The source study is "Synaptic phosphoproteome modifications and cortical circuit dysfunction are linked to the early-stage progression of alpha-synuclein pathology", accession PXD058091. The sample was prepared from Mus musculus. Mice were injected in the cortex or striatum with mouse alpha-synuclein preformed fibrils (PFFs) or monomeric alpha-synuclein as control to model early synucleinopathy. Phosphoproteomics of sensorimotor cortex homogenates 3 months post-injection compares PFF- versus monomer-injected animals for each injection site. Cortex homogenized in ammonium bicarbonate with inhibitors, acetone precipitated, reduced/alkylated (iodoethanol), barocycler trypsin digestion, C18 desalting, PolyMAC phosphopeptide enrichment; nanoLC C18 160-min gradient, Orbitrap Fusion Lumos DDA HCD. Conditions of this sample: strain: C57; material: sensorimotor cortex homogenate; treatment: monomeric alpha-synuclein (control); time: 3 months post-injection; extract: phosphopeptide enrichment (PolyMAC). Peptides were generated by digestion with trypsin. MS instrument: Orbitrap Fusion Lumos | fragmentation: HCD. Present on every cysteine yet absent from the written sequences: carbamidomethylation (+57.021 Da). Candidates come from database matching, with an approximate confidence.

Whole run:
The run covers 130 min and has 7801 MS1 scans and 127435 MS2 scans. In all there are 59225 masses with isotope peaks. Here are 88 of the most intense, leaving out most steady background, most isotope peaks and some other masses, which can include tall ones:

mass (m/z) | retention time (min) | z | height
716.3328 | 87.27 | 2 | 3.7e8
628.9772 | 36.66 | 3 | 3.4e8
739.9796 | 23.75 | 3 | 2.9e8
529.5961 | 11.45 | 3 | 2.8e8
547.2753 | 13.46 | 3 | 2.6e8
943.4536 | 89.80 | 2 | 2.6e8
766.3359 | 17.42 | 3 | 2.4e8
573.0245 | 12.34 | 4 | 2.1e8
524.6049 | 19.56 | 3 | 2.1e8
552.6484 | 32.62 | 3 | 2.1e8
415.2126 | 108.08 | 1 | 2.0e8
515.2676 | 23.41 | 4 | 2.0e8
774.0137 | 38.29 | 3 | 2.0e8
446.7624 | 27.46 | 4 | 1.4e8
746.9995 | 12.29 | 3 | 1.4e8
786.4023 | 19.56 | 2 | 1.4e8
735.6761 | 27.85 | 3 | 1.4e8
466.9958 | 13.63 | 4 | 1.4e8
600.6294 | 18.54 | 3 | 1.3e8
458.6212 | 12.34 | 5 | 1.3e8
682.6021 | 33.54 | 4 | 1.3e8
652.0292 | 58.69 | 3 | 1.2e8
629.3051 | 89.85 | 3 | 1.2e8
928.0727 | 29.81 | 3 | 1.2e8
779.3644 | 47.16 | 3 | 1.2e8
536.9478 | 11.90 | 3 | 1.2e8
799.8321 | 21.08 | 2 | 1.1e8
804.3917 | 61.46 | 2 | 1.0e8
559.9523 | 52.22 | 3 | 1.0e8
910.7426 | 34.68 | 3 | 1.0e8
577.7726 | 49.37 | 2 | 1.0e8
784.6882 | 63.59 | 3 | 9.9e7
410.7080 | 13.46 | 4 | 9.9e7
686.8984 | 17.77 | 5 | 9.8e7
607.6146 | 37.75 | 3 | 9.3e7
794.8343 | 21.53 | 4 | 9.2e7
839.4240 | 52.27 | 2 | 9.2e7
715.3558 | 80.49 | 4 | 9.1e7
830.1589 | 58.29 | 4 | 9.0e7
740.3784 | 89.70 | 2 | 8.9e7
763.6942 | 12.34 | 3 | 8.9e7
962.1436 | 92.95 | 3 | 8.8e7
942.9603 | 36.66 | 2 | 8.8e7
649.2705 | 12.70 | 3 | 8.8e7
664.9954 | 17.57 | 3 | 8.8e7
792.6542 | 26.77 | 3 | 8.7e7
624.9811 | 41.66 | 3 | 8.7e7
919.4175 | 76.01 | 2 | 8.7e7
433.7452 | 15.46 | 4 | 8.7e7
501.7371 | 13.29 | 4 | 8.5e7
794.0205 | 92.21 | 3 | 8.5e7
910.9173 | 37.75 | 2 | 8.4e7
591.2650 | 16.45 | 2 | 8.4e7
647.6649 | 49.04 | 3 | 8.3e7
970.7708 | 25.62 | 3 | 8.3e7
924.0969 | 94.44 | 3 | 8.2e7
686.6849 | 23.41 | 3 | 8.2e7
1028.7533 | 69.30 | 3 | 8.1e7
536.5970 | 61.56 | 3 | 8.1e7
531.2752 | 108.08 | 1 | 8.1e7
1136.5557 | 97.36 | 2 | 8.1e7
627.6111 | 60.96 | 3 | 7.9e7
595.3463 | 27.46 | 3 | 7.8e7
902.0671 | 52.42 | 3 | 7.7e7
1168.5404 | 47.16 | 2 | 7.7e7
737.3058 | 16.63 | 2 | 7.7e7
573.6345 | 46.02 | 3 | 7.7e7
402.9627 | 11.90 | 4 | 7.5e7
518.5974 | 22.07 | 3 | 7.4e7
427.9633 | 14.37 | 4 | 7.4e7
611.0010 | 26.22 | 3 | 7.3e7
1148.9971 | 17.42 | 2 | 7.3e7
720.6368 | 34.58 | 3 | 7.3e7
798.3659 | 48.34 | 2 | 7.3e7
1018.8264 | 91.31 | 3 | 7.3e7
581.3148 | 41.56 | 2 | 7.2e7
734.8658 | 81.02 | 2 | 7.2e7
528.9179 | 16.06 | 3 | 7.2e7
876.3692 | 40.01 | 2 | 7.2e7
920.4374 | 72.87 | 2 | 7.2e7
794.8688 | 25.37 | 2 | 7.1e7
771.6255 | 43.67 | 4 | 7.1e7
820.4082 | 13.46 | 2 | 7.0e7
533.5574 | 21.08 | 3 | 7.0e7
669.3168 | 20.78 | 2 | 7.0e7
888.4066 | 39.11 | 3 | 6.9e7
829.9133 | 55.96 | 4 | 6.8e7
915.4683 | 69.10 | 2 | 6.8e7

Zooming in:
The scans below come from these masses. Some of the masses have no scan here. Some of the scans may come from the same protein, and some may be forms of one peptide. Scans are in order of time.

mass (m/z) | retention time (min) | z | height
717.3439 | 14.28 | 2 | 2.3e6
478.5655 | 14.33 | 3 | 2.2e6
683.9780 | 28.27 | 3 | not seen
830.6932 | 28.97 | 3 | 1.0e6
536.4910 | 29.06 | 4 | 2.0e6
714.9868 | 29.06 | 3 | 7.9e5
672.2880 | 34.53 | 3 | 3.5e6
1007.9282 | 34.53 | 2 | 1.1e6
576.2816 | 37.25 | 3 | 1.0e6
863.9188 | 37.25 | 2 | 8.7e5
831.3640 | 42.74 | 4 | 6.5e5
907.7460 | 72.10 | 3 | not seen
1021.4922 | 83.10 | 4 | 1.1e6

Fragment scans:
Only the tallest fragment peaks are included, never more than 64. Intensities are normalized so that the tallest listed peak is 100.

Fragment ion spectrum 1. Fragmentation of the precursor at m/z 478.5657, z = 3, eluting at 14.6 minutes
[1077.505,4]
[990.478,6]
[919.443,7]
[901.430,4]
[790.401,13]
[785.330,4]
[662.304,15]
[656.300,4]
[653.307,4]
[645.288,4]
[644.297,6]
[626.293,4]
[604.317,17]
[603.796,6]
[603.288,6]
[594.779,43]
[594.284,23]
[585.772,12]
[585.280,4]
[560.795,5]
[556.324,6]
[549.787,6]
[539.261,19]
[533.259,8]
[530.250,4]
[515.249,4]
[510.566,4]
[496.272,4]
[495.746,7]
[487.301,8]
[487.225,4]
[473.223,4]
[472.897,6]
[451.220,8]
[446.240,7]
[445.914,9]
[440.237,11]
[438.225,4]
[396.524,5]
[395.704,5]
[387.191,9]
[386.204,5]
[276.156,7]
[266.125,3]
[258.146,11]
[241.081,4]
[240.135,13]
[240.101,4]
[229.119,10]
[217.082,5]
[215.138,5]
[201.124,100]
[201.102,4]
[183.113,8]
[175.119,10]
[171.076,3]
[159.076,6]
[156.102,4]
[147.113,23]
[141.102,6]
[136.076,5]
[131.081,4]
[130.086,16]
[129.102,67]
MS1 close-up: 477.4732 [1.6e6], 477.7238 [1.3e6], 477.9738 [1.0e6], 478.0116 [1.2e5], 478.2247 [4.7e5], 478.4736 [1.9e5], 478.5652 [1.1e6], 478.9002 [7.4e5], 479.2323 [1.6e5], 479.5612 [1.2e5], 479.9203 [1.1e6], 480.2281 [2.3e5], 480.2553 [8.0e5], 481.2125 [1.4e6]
Matches:
#1 DLQSAEKEEQEK | 99%
Fragment assignments: y1-H2O (129.10), y1-NH3 (130.09), int SA-CO (131.08), y1 (147.11), int SA (159.08), a2 (201.12), b2 (229.12), y2-H2O (258.15), y2 (276.16), y3-H2O (386.20), y3-NH3 (387.19), y6^2 (395.70), b8^2 (451.22), p-NH3^3 (472.90), y8-NH3^2 (487.23), y8^2 (495.75), b5 (515.25), y9-H2O^2 (530.25), y4 (533.26), y9^2 (539.26), y10-H2O^2 (594.28), y10-NH3^2 (594.78), y10^2 (603.29), b6 (644.30), y5 (662.30), y6 (790.40), b8 (901.43), y7 (919.44), y8 (990.48), y9 (1077.51)

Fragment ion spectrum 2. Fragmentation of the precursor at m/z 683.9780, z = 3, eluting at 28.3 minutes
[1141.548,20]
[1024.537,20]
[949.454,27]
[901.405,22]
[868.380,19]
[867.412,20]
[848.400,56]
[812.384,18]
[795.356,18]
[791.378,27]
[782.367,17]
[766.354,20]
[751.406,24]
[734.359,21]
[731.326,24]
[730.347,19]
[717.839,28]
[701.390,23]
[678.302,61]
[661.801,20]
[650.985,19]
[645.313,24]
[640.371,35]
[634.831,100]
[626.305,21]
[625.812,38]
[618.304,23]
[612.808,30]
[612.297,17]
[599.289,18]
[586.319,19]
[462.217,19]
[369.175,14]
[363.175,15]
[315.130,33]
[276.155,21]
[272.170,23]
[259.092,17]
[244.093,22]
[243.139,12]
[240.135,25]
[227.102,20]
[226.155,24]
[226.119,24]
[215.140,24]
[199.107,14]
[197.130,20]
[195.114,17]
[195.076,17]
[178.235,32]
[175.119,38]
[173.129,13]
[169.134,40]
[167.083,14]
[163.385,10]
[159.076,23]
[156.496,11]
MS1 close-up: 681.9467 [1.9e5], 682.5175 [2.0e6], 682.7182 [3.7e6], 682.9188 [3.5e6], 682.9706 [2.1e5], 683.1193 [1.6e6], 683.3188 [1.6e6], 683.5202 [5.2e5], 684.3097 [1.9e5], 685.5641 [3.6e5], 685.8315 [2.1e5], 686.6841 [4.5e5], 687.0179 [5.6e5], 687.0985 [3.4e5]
Matches:
#1 DQALKDDDAETGLTDGEEK | 99%
Fragment assignments: b2 (244.09), y2 (276.16), b3 (315.13), y4 (462.22), y6 (678.30), y7 (791.38), y8 (848.40), y16^2 (868.38), b8 (901.41), y9 (949.45)

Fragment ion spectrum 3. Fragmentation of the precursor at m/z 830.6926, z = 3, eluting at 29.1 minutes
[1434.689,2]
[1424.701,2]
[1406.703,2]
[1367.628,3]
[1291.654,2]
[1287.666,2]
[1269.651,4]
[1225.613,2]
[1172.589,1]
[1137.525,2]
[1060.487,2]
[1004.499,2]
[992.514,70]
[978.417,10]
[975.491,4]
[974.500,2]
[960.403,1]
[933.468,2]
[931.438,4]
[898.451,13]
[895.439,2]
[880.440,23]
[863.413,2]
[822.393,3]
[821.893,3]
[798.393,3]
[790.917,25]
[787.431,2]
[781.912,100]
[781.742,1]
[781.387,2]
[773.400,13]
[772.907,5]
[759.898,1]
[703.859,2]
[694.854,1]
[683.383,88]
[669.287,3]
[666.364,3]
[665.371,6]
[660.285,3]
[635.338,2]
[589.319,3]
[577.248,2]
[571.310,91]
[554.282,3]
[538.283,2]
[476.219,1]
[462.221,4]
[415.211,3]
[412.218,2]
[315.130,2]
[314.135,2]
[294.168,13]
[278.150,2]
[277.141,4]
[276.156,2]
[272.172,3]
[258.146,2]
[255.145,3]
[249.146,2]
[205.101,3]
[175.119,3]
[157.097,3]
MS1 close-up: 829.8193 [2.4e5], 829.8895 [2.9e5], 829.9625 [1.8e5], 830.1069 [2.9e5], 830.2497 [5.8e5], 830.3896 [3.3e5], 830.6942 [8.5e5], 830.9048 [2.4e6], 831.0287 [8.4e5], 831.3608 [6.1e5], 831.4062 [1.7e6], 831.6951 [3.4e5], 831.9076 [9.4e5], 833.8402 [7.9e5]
Matches:
#1 TMKDQALKDDDAETGLT[Phospho]DGEEK | 60%
#2 TMKDQALKDDDAET[Phospho]GLTDGEEK | 30%
Fragment assignments (best match): a2 (205.10), y2-H2O (258.15), y2 (276.16), y4 (462.22), b4 (476.22), y5 (577.25), y6-H3PO4 (660.29), y9-H3PO4 (931.44), y10-H3PO4 (1060.49)

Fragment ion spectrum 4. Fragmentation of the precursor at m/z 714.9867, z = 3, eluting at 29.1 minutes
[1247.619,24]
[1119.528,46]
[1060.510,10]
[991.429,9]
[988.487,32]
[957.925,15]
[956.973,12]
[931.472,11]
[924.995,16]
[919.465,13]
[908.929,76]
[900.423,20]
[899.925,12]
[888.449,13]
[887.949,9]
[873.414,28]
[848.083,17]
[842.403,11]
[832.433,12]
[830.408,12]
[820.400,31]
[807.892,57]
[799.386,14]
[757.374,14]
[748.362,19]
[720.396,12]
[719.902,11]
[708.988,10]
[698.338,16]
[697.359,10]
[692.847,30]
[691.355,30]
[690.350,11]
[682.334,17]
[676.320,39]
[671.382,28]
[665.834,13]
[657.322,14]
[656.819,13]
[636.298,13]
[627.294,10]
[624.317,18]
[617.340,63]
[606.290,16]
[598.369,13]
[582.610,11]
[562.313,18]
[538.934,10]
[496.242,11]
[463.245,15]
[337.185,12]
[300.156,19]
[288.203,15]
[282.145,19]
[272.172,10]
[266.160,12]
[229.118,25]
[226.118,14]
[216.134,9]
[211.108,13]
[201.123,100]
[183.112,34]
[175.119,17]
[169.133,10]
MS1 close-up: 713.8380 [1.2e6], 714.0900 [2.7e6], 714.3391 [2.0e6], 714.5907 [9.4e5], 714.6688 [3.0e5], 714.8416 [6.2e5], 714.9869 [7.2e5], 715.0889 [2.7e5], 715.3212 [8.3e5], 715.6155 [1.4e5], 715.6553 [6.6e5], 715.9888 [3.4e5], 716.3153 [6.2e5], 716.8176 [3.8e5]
Matches:
#1 EVAMTEHKMS[Phospho]VEEVCRK | 99%
Fragment assignments: a2 (201.12), b2-H2O (211.11), b2 (229.12), int HK (266.16), b3-H2O (282.15), b3 (300.16), y3 (463.25), y4 (562.31), y10-H3PO4^2 (624.32), y5 (691.36), y11-H3PO4^2 (692.85), y12-H3PO4^2 (757.37), y13-H3PO4^2 (807.89), y6 (820.40), y14-H3PO4^2 (873.41), y15-H3PO4^2 (908.93), y7 (919.47), y15^2 (957.93), y8-H3PO4 (988.49), y9-H3PO4 (1119.53), y10-H3PO4 (1247.62)

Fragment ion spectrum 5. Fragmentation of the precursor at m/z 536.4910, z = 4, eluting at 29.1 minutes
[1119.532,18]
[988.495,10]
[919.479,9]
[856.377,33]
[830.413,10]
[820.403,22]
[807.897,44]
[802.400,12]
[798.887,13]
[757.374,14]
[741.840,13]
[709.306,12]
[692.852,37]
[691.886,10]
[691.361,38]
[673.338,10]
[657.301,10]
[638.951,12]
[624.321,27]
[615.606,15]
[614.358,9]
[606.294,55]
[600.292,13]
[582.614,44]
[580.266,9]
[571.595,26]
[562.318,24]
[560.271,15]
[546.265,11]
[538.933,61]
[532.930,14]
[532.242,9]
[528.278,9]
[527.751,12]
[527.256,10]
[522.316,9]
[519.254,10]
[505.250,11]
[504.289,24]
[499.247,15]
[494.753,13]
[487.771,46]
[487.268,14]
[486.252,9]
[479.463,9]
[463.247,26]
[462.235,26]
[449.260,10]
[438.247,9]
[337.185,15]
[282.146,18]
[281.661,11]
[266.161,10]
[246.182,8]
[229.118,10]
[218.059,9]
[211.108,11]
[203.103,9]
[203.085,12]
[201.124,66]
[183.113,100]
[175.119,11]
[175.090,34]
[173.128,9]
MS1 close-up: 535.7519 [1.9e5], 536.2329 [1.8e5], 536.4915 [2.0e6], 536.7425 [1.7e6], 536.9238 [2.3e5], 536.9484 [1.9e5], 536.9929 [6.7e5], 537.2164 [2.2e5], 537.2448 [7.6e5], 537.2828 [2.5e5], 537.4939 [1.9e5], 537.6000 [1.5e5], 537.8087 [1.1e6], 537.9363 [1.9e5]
The same neutral mass as scan 4, at another charge and at about the same time. Recurring here: that scan's b2, y3, y4, y5, y6 and y7.
Matches:
#1 EVAMTEHKMS[Phospho]VEEVCRK | 99%
Fragment assignments: a2 (201.12), b2-H2O (211.11), b2 (229.12), y4^2 (281.66), b3-H2O (282.15), y3 (463.25), y15^4 (479.46), y8-H3PO4^2 (494.75), b5 (532.24), y9-H3PO4^2 (560.27), y4 (562.32), y13^3 (571.60), y10-H3PO4^2 (624.32), y15^3 (638.95), y5-H2O (673.34), y5 (691.36), y11-H3PO4^2 (692.85), y11^2 (741.84), y12-H3PO4^2 (757.37), y6-H2O (802.40), y13-H3PO4^2 (807.90), y6 (820.40), y7 (919.48), y8-H3PO4 (988.50), y9-H3PO4 (1119.53)

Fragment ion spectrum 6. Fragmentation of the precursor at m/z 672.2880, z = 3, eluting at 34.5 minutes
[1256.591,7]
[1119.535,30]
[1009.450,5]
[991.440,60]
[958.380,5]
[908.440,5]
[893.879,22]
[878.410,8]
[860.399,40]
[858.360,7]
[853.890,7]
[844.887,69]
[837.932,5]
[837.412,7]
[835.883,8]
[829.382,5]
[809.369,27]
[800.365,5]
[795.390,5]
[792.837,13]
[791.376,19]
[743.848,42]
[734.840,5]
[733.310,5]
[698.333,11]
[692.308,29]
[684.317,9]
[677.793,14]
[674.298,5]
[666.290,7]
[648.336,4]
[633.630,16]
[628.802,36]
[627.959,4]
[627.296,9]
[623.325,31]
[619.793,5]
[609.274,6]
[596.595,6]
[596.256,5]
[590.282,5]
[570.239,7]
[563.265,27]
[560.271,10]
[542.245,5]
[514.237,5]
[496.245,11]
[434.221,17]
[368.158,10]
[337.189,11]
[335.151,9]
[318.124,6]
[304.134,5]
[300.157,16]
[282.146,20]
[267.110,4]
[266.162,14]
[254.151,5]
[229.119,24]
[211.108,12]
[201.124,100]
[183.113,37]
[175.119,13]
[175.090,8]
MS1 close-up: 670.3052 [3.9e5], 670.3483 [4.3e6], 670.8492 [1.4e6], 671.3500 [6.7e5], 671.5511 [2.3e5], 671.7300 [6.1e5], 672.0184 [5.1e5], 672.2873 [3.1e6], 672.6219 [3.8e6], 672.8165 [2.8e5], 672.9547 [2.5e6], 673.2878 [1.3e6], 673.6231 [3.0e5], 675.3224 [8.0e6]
Relative to scan 5, this peptide measures about 128.09 Da lighter. Shared peaks include that scan's b2. Shifted by that mass: scan 5's y3 to 335.15 (y2 here), y4 to 434.22 (y3 here), y5 to 563.27 (y4 here), y6 to 692.31 (y5 here), y7 to 791.38 (y6 here).
Matches:
#1 EVAMTEHKMS[Phospho]VEEVCR | 99%
Fragment assignments: y1 (175.12), a2 (201.12), b2-H2O (211.11), b2 (229.12), int HK (266.16), int EH (267.11), b3-H2O (282.15), b3 (300.16), int AMT (304.13), y2-NH3 (318.12), y2 (335.15), int TEH (368.16), y3 (434.22), b5-H2O (514.24), y9-H3PO4^2 (560.27), y4 (563.27), y14^3 (596.26), y14^3 iso1 (596.60), y10-H3PO4^2 (628.80), p-H2O^3 (666.29), y5-H2O (674.30), y10^2 (677.79), y5 (692.31), y11-H2O^2 (733.31), y12-H3PO4^2 (743.85), y6 (791.38), y12^2 (792.84), y13-H3PO4^2 (809.37), y14-H3PO4^2 (844.89), y13^2 (858.36), y7-H3PO4 (860.40), y14^2 (893.88), b8-H2O (908.44), y7 (958.38), y8-H3PO4 (991.44), y9-H3PO4 (1119.54), y10-H3PO4 (1256.59)

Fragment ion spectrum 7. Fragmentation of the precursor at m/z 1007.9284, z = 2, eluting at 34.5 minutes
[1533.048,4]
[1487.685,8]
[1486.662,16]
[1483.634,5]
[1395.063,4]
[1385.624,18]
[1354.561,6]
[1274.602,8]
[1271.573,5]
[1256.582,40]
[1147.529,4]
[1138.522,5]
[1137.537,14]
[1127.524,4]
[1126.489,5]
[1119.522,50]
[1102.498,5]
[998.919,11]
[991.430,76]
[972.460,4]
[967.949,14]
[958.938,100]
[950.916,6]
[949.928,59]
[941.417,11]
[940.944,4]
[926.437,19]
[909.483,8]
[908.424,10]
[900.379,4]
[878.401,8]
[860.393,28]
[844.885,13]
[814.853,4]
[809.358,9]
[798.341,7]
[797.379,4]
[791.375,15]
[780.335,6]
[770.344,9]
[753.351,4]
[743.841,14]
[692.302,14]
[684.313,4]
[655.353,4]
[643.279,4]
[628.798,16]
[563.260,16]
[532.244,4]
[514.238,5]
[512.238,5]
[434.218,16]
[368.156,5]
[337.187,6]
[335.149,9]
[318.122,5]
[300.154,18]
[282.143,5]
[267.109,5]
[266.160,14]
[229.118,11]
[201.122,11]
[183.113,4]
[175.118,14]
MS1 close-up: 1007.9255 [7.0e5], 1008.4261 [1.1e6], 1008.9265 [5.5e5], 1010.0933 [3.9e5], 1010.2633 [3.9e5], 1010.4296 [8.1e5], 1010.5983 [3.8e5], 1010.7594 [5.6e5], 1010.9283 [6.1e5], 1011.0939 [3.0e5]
Same neutral mass as scan 6, in a different charge state and at about the same time. Shared peaks include that scan's b2, b3, y1, y2, y3, y4, y5 and y6.
Matches:
#1 EVAMTEHKMS[Phospho]VEEVCR | 99%
Fragment assignments: y1 (175.12), a2 (201.12), b2 (229.12), int HK (266.16), int EH (267.11), b3-H2O (282.14), b3 (300.15), y2-NH3 (318.12), y2 (335.15), int TEH (368.16), y3 (434.22), b5 (532.24), y4 (563.26), y10-H3PO4^2 (628.80), b6-H2O (643.28), y5 (692.30), y12-H3PO4^2 (743.84), a7 (770.34), b7-H2O (780.34), y6 (791.38), b7 (798.34), y13-H3PO4^2 (809.36), y14-H3PO4^2 (844.89), y7-H3PO4 (860.39), b8-H2O (908.42), b8 (926.44), p-H3PO4^2 (958.94), y8-H3PO4 (991.43), p-H2O^2 (998.92), y9-H3PO4 (1119.52), y10-H3PO4 (1256.58), y10 (1354.56), y11-H3PO4 (1385.62), y12-H3PO4 (1486.66)

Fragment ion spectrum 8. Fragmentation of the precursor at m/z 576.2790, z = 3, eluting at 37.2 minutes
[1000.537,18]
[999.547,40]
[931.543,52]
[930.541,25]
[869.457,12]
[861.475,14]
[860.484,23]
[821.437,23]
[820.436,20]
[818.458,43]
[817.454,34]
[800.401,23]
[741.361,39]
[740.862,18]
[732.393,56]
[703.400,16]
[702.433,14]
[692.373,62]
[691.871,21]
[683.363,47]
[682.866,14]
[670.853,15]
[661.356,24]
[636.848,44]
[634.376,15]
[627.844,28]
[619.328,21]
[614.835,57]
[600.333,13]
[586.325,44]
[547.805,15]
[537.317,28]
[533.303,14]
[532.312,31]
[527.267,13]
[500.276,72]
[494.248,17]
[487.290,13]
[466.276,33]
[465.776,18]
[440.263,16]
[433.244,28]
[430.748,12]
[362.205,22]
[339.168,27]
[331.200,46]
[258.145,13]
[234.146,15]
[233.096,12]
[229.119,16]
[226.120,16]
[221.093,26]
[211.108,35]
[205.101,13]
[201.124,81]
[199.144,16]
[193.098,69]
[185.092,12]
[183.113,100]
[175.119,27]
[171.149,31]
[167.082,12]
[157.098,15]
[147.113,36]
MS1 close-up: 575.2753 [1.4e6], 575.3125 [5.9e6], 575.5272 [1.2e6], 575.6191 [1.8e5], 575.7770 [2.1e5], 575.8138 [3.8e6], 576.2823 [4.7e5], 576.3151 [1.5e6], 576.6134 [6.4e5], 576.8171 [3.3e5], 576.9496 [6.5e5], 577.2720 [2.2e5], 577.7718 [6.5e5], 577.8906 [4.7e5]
Matches:
#1 EVQTS[Phospho]ELKAEVASQK | 95%
Fragment assignments: y1 (147.11), a2 (201.12), b2-H2O (211.11), b2 (229.12), y2-NH3 (258.15), b3-H2O (339.17), y3 (362.21), y8^2 (430.75), y4 (433.24), y9^2 (487.29), y5 (532.31), y11-H3PO4^2 (586.33), y12-H3PO4^2 (636.85), y6 (661.36), y7 (732.39), y13-H2O^2 (740.86), y8 (860.48)

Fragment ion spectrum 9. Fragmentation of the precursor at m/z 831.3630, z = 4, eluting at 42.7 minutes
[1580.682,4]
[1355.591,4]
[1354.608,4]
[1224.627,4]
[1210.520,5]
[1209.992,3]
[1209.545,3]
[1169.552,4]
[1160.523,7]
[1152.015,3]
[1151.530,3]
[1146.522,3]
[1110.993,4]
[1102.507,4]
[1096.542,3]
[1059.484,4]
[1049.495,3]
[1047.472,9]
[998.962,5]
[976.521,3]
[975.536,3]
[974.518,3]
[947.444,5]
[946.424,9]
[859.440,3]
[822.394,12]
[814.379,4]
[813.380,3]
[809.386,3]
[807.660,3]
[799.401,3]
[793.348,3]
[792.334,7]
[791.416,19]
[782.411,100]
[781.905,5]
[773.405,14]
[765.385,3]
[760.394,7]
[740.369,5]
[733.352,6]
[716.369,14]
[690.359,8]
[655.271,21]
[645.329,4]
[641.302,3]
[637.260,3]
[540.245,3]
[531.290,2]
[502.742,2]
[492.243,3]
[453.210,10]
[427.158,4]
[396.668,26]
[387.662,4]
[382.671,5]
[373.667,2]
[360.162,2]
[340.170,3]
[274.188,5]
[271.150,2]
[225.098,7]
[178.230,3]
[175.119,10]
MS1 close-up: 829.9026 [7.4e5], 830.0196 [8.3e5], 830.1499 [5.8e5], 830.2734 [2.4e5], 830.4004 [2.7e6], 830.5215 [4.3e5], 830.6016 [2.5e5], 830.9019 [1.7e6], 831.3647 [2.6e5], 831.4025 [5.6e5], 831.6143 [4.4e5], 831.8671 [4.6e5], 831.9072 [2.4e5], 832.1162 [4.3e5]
Matches:
#1 HSSDINHLVTQGRES[Phospho]PEGSYTDDANQEVR picked at isotope +1 | 85%
#2 HSSDINHLVT[Phospho]QGRESPEGSYTDDANQEVR picked at isotope +1 | 15%
Fragment assignments (best match): y1 (175.12), b2 (225.10), y2 (274.19), b7-NH3^2 (387.66), b4 (427.16), y4 (531.29), b5 (540.25), b6-NH3 (637.26), y5 (645.33), y6 (716.37), y7-H2O (813.38), y7-NH3 (814.38), b15-H3PO4^2 (822.39), y8 (946.42), y9 (1047.47), y20-H3PO4^2 (1110.99), y21-H3PO4^2 (1160.52), y10 (1210.52), y14 (1580.68)

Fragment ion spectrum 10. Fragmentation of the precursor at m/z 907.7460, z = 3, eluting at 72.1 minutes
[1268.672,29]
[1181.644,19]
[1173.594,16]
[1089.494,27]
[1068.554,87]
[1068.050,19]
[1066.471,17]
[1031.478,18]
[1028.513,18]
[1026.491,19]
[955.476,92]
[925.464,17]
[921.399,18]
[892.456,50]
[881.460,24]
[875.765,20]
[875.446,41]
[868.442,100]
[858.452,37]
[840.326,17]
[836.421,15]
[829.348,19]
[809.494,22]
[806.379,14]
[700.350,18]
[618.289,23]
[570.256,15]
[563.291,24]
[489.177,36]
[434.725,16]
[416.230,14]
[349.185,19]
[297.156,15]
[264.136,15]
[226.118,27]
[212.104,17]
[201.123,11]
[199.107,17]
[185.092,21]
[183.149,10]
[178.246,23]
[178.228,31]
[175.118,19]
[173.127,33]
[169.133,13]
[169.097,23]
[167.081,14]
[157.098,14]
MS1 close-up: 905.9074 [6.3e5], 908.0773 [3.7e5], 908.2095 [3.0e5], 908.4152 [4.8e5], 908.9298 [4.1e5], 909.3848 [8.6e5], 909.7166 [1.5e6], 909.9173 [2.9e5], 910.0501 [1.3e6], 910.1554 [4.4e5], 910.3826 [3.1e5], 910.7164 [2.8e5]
Matches:
#1 SPCGS[Phospho]PGQSPPTGYSILSPAHFSGPR | 45%
#2 SPCGSPGQS[Phospho]PPTGYSILSPAHFSGPR | 35%
#3 S[Phospho]PCGSPGQSPPTGYSILSPAHFSGPR | 10%
Fragment assignments (best match): a2 (157.10), b2-H2O (167.08), int PA (169.10), int SI-CO (173.13), y1 (175.12), b2 (185.09), int PT (199.11), int SI (201.12), y4 (416.23), y8^2 (434.73), y5 (563.29), y6 (700.35), b9-H3PO4 (840.33), y8 (868.44), y17^2 (892.46), y9 (955.48), y20^2 (1028.51), y10 (1068.55), y11 (1181.64), y12 (1268.67)

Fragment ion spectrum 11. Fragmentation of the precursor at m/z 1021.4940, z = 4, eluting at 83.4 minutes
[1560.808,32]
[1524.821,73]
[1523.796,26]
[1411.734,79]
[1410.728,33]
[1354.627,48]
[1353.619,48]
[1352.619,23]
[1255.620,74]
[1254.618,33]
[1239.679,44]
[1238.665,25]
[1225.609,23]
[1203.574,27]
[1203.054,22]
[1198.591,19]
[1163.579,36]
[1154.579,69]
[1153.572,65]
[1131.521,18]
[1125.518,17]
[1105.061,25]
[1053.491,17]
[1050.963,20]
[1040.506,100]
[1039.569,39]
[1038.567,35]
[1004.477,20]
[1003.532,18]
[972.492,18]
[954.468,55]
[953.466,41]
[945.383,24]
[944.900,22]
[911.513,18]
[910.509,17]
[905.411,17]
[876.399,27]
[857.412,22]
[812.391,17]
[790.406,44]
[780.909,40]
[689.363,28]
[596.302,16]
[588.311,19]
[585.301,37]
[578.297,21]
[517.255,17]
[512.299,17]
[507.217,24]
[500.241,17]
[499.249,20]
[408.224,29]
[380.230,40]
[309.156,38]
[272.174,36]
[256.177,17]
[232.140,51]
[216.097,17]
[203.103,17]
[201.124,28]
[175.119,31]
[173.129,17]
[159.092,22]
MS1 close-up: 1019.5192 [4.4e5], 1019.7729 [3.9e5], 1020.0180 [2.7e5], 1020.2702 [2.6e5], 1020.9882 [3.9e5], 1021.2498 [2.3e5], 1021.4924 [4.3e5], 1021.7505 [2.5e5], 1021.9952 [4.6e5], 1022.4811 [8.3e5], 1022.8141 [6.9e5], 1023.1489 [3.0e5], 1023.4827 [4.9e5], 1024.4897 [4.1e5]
Matches:
#1 RVSRSLDGAPIGVVDQS[Phospho]PPGEGS[Phospho]VPGPGVISYTTIQDGR picked at isotope +2 | 30%
#2 RVS[Phospho]RS[Phospho]LDGAPIGVVDQSPPGEGSVPGPGVISYTTIQDGR picked at isotope +2 | 25%
#3 RVSRS[Phospho]LDGAPIGVVDQS[Phospho]PPGEGSVPGPGVISYTTIQDGR picked at isotope +2 | 15%
#4 RVS[Phospho]RSLDGAPIGVVDQS[Phospho]PPGEGSVPGPGVISYTTIQDGR picked at isotope +2 | 15%
Fragment assignments (best match): y1 (175.12), y2 (232.14), b2 (256.18), int PGPG (309.16), int PGPGV (408.22), y5 (588.31), y6 (689.36), y15^2 (780.91), y7 (790.41), y17-NH3^2 (905.41), y8 (953.47), y8 iso1 (954.47), b10 (1039.57), y9 (1040.51), b33^3 (1131.52), y10 (1153.57), y10 iso1 (1154.58), b23-NH3^2 (1203.05), y15 (1560.81)

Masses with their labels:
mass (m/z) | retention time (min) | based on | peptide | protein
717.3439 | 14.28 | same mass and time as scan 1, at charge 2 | DLQSAEKEEQEK | Syt1
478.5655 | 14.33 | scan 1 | DLQSAEKEEQEK | Syt1
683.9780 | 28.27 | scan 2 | DQALKDDDAETGLTDGEEK | Syt1
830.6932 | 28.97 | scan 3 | TMKDQALKDDDAETGLT[Phospho]DGEEK (site uncertain) | Syt1
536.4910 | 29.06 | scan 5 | EVAMTEHKMS[Phospho]VEEVCRK | Atp1a3
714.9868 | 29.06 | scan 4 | EVAMTEHKMS[Phospho]VEEVCRK | Atp1a3
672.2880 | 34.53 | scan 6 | EVAMTEHKMS[Phospho]VEEVCR | Atp1a3
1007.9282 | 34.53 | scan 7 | EVAMTEHKMS[Phospho]VEEVCR | Atp1a3
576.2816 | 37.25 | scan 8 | EVQTS[Phospho]ELKAEVASQK | Epb41l2
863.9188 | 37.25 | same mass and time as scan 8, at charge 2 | EVQTS[Phospho]ELKAEVASQK | Epb41l2
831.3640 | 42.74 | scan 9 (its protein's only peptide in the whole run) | HSSDINHLVTQGRES[Phospho]PEGSYTDDANQEVR picked at isotope +1 (site uncertain) | Fnbp1l (rests on one peptide)
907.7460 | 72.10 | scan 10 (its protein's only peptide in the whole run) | SPCGS[Phospho]PGQSPPTGYSILSPAHFSGPR (site uncertain) | Heca (rests on one peptide)
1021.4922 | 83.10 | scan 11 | RVSRSLDGAPIGVVDQS[Phospho]PPGEGS[Phospho]VPGPGVISYTTIQDGR picked at isotope +2 (site uncertain) | Epb41l2

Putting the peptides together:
- Scans 1, 2 and 3: 3 peptides of Synaptotagmin-1 (Syt1, P46096). These scans cover residues 112-133 and 261-272 of its 421 residues.
- Scans 4, 5, 6 and 7: 2 peptides of Sodium/potassium-transporting ATPase subunit alpha-3 (Atp1a3, Q6PIC6). These scans cover residues 28-44 of its 1013 residues.
- Scans 8 and 11: 2 peptides of Band 4.1-like protein 2 (Epb41l2, O70318). These scans cover residues 189-203 and 539-577 of its 988 residues.